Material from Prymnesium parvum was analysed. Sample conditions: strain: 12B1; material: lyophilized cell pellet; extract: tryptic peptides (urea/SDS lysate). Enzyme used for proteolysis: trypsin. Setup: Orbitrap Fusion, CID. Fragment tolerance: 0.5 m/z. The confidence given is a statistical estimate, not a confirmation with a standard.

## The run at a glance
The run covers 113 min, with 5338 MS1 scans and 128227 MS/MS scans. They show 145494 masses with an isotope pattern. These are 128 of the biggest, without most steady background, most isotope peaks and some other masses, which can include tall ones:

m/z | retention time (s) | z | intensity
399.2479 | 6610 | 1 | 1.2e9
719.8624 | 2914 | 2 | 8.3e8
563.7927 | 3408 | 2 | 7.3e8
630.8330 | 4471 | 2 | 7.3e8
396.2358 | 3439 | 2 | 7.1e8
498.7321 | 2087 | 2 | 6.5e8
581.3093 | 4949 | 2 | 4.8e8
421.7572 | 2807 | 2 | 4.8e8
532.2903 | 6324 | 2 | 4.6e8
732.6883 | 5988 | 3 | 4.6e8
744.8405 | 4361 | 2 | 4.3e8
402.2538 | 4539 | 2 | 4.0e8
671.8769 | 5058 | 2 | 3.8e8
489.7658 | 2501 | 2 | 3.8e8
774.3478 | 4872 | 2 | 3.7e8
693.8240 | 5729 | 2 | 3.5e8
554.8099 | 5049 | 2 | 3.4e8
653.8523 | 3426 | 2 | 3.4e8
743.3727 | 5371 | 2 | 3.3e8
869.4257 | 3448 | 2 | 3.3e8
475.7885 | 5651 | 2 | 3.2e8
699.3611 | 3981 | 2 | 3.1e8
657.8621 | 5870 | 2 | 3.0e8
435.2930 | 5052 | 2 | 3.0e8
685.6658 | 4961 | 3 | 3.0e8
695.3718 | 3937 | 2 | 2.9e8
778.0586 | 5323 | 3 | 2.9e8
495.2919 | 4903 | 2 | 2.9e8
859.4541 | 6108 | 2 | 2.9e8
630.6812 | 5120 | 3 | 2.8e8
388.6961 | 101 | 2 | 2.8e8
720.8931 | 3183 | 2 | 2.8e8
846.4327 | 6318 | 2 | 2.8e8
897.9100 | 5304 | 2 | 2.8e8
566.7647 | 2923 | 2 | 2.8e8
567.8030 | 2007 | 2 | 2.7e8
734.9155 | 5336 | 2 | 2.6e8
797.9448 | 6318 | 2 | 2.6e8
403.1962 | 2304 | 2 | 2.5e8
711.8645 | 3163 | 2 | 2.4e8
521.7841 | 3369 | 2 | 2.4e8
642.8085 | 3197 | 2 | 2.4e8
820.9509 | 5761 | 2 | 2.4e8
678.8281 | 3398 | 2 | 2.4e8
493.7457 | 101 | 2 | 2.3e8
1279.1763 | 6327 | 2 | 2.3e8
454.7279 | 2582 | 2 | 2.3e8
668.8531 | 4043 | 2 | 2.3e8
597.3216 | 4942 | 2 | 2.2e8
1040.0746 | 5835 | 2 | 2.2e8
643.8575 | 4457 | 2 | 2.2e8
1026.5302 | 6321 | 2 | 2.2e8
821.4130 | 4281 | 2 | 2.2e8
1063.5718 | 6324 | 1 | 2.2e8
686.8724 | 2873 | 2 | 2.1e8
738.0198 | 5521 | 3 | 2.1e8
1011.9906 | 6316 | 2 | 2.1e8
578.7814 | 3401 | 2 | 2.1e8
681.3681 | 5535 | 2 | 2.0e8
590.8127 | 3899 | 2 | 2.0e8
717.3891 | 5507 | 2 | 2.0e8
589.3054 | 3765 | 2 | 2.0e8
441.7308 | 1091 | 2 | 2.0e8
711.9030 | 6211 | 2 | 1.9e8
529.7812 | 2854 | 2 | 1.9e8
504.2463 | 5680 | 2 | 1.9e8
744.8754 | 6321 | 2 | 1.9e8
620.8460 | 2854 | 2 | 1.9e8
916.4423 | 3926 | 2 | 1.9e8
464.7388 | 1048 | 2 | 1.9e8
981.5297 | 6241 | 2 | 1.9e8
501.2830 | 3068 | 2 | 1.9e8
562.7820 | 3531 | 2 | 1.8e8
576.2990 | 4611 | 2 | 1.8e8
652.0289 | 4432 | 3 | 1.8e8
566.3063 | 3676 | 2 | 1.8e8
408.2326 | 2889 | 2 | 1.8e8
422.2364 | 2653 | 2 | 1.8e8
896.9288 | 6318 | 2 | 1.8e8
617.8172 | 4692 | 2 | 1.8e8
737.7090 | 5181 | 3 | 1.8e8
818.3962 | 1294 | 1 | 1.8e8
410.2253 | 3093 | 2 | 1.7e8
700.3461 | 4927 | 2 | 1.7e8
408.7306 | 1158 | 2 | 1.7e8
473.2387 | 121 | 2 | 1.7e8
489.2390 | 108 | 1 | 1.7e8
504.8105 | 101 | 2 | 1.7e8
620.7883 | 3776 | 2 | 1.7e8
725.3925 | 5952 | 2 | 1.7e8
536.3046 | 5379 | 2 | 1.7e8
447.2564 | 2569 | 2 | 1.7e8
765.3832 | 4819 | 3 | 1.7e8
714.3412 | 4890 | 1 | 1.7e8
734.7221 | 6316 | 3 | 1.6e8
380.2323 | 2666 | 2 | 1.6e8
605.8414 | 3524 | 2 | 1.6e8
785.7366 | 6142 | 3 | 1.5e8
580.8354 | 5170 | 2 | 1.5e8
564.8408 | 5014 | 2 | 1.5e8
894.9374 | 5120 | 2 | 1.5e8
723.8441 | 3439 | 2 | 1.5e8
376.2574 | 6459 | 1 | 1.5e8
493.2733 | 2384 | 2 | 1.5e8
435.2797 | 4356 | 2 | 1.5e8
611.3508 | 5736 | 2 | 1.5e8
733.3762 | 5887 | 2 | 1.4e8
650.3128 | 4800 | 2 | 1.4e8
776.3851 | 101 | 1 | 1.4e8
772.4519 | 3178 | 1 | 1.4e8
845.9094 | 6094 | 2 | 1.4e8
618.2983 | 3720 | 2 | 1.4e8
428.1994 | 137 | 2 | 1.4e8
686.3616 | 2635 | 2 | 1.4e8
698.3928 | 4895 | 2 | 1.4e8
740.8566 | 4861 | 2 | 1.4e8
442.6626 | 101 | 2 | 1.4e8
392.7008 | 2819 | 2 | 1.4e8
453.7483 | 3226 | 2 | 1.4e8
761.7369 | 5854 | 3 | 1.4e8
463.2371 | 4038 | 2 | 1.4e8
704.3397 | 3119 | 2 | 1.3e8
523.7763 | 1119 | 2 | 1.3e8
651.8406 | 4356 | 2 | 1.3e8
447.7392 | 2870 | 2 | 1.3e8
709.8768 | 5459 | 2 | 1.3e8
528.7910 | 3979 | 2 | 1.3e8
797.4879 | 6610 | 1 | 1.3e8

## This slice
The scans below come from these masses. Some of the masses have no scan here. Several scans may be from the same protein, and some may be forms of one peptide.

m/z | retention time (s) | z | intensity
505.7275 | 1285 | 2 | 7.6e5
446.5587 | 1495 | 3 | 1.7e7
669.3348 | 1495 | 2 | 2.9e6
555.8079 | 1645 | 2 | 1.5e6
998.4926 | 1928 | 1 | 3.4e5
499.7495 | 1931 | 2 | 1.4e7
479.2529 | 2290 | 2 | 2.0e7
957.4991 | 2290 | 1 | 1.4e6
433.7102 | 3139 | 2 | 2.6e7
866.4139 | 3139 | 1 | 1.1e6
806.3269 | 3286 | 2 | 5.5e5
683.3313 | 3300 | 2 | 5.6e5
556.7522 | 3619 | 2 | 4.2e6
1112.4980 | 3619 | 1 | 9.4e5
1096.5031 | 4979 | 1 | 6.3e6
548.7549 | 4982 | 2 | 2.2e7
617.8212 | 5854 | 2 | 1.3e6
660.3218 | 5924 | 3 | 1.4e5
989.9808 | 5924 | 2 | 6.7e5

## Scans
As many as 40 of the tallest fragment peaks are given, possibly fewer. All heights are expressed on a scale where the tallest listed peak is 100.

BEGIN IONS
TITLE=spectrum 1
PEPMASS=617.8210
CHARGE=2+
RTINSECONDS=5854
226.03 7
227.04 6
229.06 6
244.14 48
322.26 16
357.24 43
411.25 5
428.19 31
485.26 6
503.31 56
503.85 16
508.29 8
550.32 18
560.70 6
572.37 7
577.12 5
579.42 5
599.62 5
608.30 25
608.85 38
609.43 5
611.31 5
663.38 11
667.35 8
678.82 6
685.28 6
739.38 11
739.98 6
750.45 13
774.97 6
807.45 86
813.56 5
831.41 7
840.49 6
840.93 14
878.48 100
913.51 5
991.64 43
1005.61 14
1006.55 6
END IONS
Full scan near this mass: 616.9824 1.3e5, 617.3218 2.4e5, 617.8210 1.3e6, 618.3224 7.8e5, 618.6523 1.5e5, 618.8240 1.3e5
Candidate sequences:
#1 DQIAGSLDLFR (confidence 99%)
Matched peaks:
y_8: 878.48
y_7: 807.45
b_2: 244.14
b_3: 357.24
y_9: 991.64
precursor-H2O++: 608.85
b_4: 428.19
y_4: 550.32
y_2: 322.26
y_6: 750.45
y_5: 663.38
b_7-H2O: 667.35
b_2-H2O: 226.03
b_6: 572.37
b_5: 485.26
b_7: 685.28
b_9: 913.51
b_4-NH3: 411.25

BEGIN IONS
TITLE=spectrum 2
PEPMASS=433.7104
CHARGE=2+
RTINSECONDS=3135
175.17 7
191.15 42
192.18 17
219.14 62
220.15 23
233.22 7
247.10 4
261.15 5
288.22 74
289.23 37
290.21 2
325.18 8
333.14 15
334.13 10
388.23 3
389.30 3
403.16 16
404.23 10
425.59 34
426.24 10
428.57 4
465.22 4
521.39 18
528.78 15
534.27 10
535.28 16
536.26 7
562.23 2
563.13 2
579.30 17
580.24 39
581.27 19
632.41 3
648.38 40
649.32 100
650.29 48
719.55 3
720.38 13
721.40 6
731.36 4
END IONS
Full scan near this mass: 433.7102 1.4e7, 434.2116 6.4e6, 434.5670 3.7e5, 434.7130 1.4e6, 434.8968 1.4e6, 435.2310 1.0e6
Candidate sequences:
#1 FANMDIR (confidence 99%)
Matched peaks:
y_2: 288.22
b_2: 219.14
a_2: 191.15
y_5: 648.38
b_5: 579.30
y_3: 403.16
b_3: 333.14
y_4: 534.27
y_1: 175.17
b_5-NH3: 562.23

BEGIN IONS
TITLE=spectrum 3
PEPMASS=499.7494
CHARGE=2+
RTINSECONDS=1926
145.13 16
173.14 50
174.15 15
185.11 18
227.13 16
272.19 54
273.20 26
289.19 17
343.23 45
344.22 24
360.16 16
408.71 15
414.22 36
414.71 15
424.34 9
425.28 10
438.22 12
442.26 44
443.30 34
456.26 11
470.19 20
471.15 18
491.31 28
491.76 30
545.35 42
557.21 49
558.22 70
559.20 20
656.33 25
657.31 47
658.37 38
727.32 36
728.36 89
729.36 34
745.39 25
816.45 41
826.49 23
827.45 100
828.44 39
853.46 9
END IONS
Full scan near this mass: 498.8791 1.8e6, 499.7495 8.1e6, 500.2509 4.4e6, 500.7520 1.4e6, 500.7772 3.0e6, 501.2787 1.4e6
Candidate sequences:
#1 TAVAVSYC(+57.02)K (confidence 99%)
Matched peaks:
b_3: 272.19
b_2: 173.14
y_4: 557.21
b_4: 343.23
b_5: 442.26
y_6: 727.32
y_5: 656.33
y_7: 826.49
y_3: 470.19
y_2-H2O: 289.19
a_2: 145.13
b_5-H2O: 424.34

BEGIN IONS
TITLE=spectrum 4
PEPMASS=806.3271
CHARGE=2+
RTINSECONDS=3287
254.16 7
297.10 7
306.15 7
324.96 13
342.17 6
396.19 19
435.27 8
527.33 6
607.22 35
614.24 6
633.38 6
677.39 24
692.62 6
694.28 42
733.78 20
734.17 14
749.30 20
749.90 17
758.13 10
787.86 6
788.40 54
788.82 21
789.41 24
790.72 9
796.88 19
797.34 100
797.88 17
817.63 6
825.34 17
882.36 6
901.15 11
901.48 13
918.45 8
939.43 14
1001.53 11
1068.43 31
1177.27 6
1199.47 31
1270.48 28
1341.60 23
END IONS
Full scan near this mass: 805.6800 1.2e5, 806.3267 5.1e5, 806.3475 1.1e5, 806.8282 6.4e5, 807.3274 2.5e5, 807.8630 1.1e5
Candidate sequences:
#1 QAAAAMENMSGDEMR (confidence 99%)
Matched peaks:
precursor-H2O++: 797.34
y_6: 694.28
y_5: 607.22
y_10: 1199.47
y_9: 1068.43
y_11: 1270.48
y_12: 1341.60
b_5-NH3: 396.19
y_7: 825.34
y_8: 939.43
b_9: 918.45
y_3: 435.27
y_2: 306.15
b_3-NH3: 254.16
b_4: 342.17
b_6-NH3: 527.33

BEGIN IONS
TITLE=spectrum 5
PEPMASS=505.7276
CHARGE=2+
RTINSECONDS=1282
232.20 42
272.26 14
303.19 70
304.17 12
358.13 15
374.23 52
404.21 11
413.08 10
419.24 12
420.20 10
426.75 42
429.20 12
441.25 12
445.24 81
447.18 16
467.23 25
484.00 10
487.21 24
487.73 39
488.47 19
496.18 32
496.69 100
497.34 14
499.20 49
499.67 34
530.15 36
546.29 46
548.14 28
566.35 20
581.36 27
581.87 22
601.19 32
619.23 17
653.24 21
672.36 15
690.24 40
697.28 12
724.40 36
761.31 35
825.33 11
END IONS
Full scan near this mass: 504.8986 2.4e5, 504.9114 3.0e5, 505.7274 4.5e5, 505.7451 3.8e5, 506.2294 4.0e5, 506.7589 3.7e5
Candidate sequences:
#1 EGDYTAAAGR (confidence 99%)
Matched peaks:
precursor-H2O++: 496.69
y_5: 445.24
y_3: 303.19
y_4: 374.23
y_6: 546.29
y_2: 232.20
b_7-H2O: 690.24
b_8-H2O: 761.31
b_5-H2O: 548.14
b_5: 566.35
b_6-H2O: 619.23
b_4-H2O: 447.18
y_9++: 441.25

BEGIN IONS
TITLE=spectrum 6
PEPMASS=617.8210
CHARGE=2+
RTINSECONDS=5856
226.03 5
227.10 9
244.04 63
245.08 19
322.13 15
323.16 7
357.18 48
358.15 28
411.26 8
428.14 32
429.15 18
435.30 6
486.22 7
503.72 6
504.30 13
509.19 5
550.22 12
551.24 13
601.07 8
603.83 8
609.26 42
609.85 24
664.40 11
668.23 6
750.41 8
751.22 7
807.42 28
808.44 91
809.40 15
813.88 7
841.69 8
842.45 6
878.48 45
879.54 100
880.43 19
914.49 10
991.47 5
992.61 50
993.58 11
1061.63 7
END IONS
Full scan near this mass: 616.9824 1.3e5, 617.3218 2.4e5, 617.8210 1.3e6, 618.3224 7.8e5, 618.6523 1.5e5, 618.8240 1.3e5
The same precursor as scan 1 and at about the same time. The peaks in common include that scan's b_3, b_4, y_2, y_4, y_6, y_7, y_8 and y_9.
Candidate sequences:
#1 DQIAGSLDLFR (confidence 99%)
Matched peaks:
b_2: 244.04
b_3: 357.18
y_8: 878.48
precursor-H2O++: 609.26
b_4: 428.14
y_7: 807.42
y_2: 322.13
y_10-H2O++: 551.24
y_4: 550.22
b_2-NH3: 227.10
y_6: 750.41
b_4-NH3: 411.26
b_7-NH3: 668.23
y_3: 435.30
y_9: 991.47
b_2-H2O: 226.03

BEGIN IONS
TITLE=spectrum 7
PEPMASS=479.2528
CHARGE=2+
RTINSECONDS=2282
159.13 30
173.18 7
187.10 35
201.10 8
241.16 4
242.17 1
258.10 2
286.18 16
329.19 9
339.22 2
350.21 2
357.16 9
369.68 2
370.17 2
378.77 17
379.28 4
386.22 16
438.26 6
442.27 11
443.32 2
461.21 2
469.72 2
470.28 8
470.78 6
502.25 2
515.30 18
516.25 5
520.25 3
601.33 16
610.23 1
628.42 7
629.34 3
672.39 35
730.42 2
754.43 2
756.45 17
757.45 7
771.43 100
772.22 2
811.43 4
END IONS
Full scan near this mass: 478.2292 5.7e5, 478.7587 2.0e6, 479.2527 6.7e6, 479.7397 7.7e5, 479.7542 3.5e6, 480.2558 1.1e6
Candidate sequences:
#1 SVVAYYQK (confidence 99%)
Matched peaks:
y_6: 771.43
b_2: 187.10
y_5: 672.39
a_2: 159.13
y_4: 601.33
y_6++: 386.22
b_3: 286.18
b_4: 357.16
a_4: 329.19
precursor-H2O++: 470.28
y_3: 438.26
b_7: 811.43
b_5: 520.25
y_6-NH3: 754.43
b_5-H2O: 502.25
b_4-H2O: 339.22

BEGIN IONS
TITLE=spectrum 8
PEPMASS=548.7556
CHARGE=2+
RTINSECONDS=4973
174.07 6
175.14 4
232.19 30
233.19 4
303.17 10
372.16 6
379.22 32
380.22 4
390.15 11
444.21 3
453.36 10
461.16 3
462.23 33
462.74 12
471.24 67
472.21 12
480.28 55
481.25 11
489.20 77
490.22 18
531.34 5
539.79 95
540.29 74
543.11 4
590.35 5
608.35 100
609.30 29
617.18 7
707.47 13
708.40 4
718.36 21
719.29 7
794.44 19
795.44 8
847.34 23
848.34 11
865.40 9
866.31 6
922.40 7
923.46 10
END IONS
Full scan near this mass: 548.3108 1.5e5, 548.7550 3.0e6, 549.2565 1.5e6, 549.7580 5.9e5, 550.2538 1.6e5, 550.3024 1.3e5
Candidate sequences:
#1 (+42.01)-MESVQTFGR (confidence 99%)
Matched peaks:
y_5: 608.35
precursor-H2O++: 539.79
b_4: 489.20
b_4-H2O: 471.24
y_4: 480.28
y_8++: 462.23
y_3: 379.22
y_2: 232.19
y_5 isotope: 609.30
b_7-H2O: 847.34
b_6: 718.36
y_7: 794.44
b_4 isotope: 490.22
y_6: 707.47
b_4-H2O isotope: 472.21
b_3: 390.15
y_4 isotope: 481.25
y_8: 923.46
y_8-H2O++: 453.36
b_2: 303.17
b_7: 865.40
y_7 isotope: 795.44
b_5: 617.18
b_8: 922.40
b_6 isotope: 719.29
b_7 isotope: 866.31
b_3-H2O: 372.16
b_1: 174.07
y_5-H2O: 590.35
y_3 isotope: 380.22
y_1: 175.14
y_6 isotope: 708.40
a_4: 461.16

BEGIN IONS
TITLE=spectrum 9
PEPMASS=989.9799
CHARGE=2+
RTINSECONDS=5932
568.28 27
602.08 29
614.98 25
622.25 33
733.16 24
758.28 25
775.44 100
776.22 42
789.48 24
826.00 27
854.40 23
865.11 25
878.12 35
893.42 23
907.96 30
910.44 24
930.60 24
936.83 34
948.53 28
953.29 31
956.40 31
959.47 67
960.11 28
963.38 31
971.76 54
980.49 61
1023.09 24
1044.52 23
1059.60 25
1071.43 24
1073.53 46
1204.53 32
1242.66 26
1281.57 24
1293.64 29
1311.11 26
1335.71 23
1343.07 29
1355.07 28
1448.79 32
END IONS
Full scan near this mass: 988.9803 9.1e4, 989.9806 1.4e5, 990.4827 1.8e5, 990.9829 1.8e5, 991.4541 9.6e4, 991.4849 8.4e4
Candidate sequences:
#1 AAEMQSDSTVLASLAEVEK (confidence 90%)
Matched peaks:
y_7: 775.44
y_9: 959.47
precursor-H2O++: 980.49
b_12: 1204.53
y_14: 1448.79
y_7-NH3: 758.28
y_12-H2O++: 614.98
b_7: 733.16
y_16++: 854.40

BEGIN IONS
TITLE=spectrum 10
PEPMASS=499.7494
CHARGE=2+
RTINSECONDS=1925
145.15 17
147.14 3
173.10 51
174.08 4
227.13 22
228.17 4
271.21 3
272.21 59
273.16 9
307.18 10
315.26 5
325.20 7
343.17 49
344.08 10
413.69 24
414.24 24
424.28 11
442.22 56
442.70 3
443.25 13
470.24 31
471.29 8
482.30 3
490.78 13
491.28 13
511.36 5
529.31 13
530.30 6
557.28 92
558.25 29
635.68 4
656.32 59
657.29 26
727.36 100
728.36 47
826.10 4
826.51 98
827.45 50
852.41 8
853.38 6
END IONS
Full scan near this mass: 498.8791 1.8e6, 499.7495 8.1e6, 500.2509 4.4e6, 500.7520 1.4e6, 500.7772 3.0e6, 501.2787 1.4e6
Same precursor as scan 3 and at about the same time. Shared peaks include scan 3's b_3, b_4, b_5, y_3, y_4, y_5, y_6 and y_7.
Candidate sequences:
#1 TAVAVSYC(+57.02)K (confidence 99%)
Matched peaks:
y_6: 727.36
y_7: 826.51
y_4: 557.28
y_5: 656.32
b_3: 272.21
b_5: 442.22
b_2: 173.10
y_7 isotope: 827.45
b_4: 343.17
y_6 isotope: 728.36
y_3: 470.24
y_4 isotope: 558.25
y_5 isotope: 657.29
y_7++: 413.69
a_2: 145.15
b_6: 529.31
precursor-H2O++: 490.78
b_5-H2O: 424.28
y_2: 307.18
b_8: 852.41
y_3 isotope: 471.29
b_4-H2O: 325.20
b_6 isotope: 530.30
b_6-H2O: 511.36
a_4: 315.26
y_1: 147.14

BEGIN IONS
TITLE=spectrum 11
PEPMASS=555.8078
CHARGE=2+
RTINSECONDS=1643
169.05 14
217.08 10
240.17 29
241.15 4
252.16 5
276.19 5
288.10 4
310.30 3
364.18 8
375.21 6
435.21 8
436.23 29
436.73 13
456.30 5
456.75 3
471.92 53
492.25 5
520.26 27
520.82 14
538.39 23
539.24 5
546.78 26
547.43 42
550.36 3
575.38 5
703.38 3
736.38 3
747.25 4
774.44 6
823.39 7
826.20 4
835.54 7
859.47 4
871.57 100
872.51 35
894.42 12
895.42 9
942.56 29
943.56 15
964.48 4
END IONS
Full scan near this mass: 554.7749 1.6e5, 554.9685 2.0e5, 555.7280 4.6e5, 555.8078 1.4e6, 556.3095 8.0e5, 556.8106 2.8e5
Candidate sequences:
#1 APAPAQTVVEK (confidence 99%)
Matched peaks:
y_8: 871.57
y_9++: 471.92
y_8 isotope: 872.51
y_9: 942.56
b_3: 240.17
y_8++: 436.23
y_10++: 520.26
precursor-H2O++: 546.78
y_9 isotope: 943.56
b_2: 169.05
b_9: 835.54
y_7: 774.44
y_3: 375.21
y_4-H2O: 456.30
y_2: 276.19
y_5: 575.38
b_10: 964.48
y_6: 703.38
b_8: 736.38

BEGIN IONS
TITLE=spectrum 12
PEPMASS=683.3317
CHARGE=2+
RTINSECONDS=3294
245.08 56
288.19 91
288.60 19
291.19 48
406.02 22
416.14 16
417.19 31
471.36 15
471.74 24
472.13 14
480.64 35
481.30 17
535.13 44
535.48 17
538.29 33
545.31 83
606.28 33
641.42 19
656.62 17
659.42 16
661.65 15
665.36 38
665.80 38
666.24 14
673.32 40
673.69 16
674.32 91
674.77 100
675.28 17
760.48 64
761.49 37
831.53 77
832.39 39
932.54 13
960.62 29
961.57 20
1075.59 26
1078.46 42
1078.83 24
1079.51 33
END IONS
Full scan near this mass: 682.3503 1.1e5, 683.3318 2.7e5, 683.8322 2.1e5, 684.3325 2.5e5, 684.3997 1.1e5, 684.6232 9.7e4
Candidate sequences:
#1 (+27.99)-YVDEASKQEIR (confidence 90%)
Matched peaks:
y_2: 288.19
precursor-H2O++: 674.32
y_4: 545.31
y_7: 831.53
y_6: 760.48
b_2: 291.19
b_4: 535.13
b_9: 1078.46
y_5: 673.32
y_7 isotope: 832.39
y_6 isotope: 761.49
y_8++: 480.64
b_5: 606.28
y_9++: 538.29
y_3: 417.19
y_8: 960.62
y_9: 1075.59
y_8-H2O++: 471.74
y_8 isotope: 961.57
y_7++: 416.14

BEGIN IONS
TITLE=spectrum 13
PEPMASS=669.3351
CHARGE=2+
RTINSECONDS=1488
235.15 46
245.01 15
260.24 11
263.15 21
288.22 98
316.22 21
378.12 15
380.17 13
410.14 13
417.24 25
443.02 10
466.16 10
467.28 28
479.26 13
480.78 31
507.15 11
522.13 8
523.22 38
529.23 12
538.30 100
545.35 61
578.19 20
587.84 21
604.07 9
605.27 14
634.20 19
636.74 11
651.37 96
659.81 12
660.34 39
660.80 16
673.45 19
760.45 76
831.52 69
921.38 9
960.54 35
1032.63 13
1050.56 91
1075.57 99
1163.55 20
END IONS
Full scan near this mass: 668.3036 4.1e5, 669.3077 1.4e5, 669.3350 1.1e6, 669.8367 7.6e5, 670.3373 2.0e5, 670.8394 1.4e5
Against scan 12, this peptide measures about 27.99 Da lighter. Shared peaks include scan 12's y_4, y_5, y_6, y_7, y_8, y_8++, y_9 and y_9++. Moved by the same mass: scan 12's b_2 to 263.15, b_4 to 507.15, b_5 to 578.19, b_9 to 1050.56.
Candidate sequences:
#1 YVDEASKQEIR (confidence 99%)
Matched peaks:
y_9++: 538.30
y_9: 1075.57
y_2: 288.22
b_9: 1050.56
y_6: 760.45
y_7: 831.52
y_4: 545.35
a_2: 235.15
precursor-H2O++: 660.34
y_8: 960.54
y_8++: 480.78
y_3: 417.24
y_10++: 587.84
b_2: 263.15
b_5: 578.19
b_10: 1163.55
y_5: 673.45
b_3: 378.12
a_4: 479.26
b_4: 507.15
b_8: 921.38

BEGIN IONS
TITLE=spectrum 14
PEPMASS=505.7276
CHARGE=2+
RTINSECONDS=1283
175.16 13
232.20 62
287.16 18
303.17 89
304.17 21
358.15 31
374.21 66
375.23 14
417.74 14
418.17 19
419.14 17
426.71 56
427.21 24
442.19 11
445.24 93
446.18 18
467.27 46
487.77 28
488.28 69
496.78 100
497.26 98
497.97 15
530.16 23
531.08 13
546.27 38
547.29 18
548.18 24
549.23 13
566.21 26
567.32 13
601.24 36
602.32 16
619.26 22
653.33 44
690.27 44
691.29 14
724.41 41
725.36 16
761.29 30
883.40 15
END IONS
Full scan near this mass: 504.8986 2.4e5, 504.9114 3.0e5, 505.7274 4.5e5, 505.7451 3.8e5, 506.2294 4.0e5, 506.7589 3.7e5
The same precursor as scan 5 and at about the same time. Recurring here: scan 5's b_5, y_2, y_3, y_4, y_5 and y_6.
Candidate sequences:
#1 EGDYTAAAGR (confidence 99%)
Matched peaks:
precursor-H2O++: 496.78
y_5: 445.24
y_3: 303.17
y_4: 374.21
y_2: 232.20
b_7-H2O: 690.27
y_6: 546.27
b_8-H2O: 761.29
b_5: 566.21
y_5-H2O: 427.21
b_5-H2O: 548.18
b_6-H2O: 619.26
y_6 isotope: 547.29
y_5 isotope: 446.18
b_7-H2O isotope: 691.29
y_4 isotope: 375.23
y_1: 175.16
b_5 isotope: 567.32

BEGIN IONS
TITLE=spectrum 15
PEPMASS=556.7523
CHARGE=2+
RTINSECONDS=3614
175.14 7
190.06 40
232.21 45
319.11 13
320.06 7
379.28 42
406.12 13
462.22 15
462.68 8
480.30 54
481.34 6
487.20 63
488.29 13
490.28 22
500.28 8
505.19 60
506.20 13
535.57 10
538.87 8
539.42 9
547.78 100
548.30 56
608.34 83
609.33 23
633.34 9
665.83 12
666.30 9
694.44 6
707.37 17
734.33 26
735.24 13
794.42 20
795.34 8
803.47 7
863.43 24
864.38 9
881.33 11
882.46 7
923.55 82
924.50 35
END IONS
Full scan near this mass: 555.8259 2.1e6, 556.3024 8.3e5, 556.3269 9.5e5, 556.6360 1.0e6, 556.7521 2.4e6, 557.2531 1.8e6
Against scan 8, this peptide measures about 15.99 Da heavier. Recurring here: scan 8's y_1, y_2, y_3, y_4, y_5, y_6, y_7 and y_8. Shifted by that mass: scan 8's b_1 to 190.06, b_2 to 319.11, b_3 to 406.12, b_4 to 505.19, b_5 to 633.34.
Candidate sequences:
#1 (+42.01)-M(+15.99)ESVQTFGR (confidence 99%)
Matched peaks:
precursor-H2O++: 547.78
y_5: 608.34
y_8: 923.55
b_4-H2O: 487.20
b_4: 505.19
y_4: 480.30
y_2: 232.21
y_3: 379.28
b_1: 190.06
y_8 isotope: 924.50
b_6: 734.33
b_7-H2O: 863.43
y_5 isotope: 609.33
y_7: 794.42
y_6: 707.37
y_4-H2O or y_8++: 462.22
b_3: 406.12
b_4-H2O isotope: 488.29
b_4 isotope: 506.20
b_6 isotope: 735.24
b_2: 319.11
b_7: 881.33
b_5: 633.34
y_7 isotope: 795.34
y_1: 175.14
b_7 isotope: 882.46
y_4 isotope: 481.34

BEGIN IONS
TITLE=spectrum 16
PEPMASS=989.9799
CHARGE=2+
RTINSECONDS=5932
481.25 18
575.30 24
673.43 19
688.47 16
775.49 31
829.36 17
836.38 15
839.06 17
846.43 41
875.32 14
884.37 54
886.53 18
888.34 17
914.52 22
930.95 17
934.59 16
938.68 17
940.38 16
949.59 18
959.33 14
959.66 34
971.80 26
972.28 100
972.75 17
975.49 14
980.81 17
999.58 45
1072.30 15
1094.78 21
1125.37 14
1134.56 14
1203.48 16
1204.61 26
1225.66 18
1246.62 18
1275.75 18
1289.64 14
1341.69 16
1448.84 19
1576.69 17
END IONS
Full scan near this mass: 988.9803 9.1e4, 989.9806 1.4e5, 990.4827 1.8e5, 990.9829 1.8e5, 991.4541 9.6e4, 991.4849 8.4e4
Same precursor as scan 9 and at about the same time. Recurring here: that scan's b_12, y_7, y_9 and y_14.
Candidate sequences:
#1 AAEMQSDSTVLASLAEVEK (confidence 90%)
Matched peaks:
y_8: 846.43
y_9: 959.66
y_7: 775.49
b_12: 1204.61
y_5: 575.30
y_14: 1448.84
y_12: 1246.62
y_15: 1576.69
precursor-H2O++: 980.81
y_8-NH3: 829.36
y_6: 688.47

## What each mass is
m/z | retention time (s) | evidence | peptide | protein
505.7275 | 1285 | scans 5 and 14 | EGDYTAAAGR | Uncharacterized protein (A0AB34J0Z0)
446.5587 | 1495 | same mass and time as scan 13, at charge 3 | YVDEASKQEIR | 40S ribosomal protein S16 (A0AB34J7Y0)
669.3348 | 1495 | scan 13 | YVDEASKQEIR | 40S ribosomal protein S16 (A0AB34J7Y0)
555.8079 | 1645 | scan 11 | APAPAQTVVEK | Uncharacterized protein (A0AB34J0Z0)
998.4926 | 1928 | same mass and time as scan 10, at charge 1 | TAVAVSYC(+57.02)K | 40S ribosomal protein S16 (A0AB34J7Y0)
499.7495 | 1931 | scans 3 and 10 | TAVAVSYC(+57.02)K | 40S ribosomal protein S16 (A0AB34J7Y0)
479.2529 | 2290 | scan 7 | SVVAYYQK | 40S ribosomal protein S16 (A0AB34J7Y0)
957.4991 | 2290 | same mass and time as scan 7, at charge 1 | SVVAYYQK | 40S ribosomal protein S16 (A0AB34J7Y0)
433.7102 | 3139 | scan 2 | FANMDIR | 40S ribosomal protein S16 (A0AB34J7Y0)
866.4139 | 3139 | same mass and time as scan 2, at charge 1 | FANMDIR | 40S ribosomal protein S16 (A0AB34J7Y0)
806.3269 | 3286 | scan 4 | QAAAAMENMSGDEMR | Uncharacterized protein (A0AB34J0Z0)
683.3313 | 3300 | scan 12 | (+27.99)-YVDEASKQEIR | 40S ribosomal protein S16 (A0AB34J7Y0)
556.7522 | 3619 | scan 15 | (+42.01)-M(+15.99)ESVQTFGR | 40S ribosomal protein S16 (A0AB34J7Y0)
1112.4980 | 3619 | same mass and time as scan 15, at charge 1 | (+42.01)-M(+15.99)ESVQTFGR | 40S ribosomal protein S16 (A0AB34J7Y0)
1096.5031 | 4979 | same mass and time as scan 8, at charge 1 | (+42.01)-MESVQTFGR | 40S ribosomal protein S16 (A0AB34J7Y0)
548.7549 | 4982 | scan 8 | (+42.01)-MESVQTFGR | 40S ribosomal protein S16 (A0AB34J7Y0)
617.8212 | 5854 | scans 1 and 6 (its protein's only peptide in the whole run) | DQIAGSLDLFR | Uncharacterized protein (A0AB34JSK0) (rests on one peptide)
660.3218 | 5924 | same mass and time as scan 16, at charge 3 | AAEMQSDSTVLASLAEVEK | Uncharacterized protein (A0AB34J0Z0)
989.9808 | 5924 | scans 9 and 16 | AAEMQSDSTVLASLAEVEK | Uncharacterized protein (A0AB34J0Z0)

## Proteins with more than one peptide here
- Scans 2, 3, 7, 8, 10, 12, 13 and 15: 5 peptides of 40S ribosomal protein S16 (AB1Y20_002025, A0AB34J7Y0). These scans cover residues 1-9, 12-20, 57-63 and 85-103 of its 140 residues.
- Scans 4, 5, 9, 11, 14 and 16: 4 peptides of Uncharacterized protein (AB1Y20_006660, A0AB34J0Z0). These scans cover residues 56-70, 89-99, 131-140 and 226-244 of its 494 residues.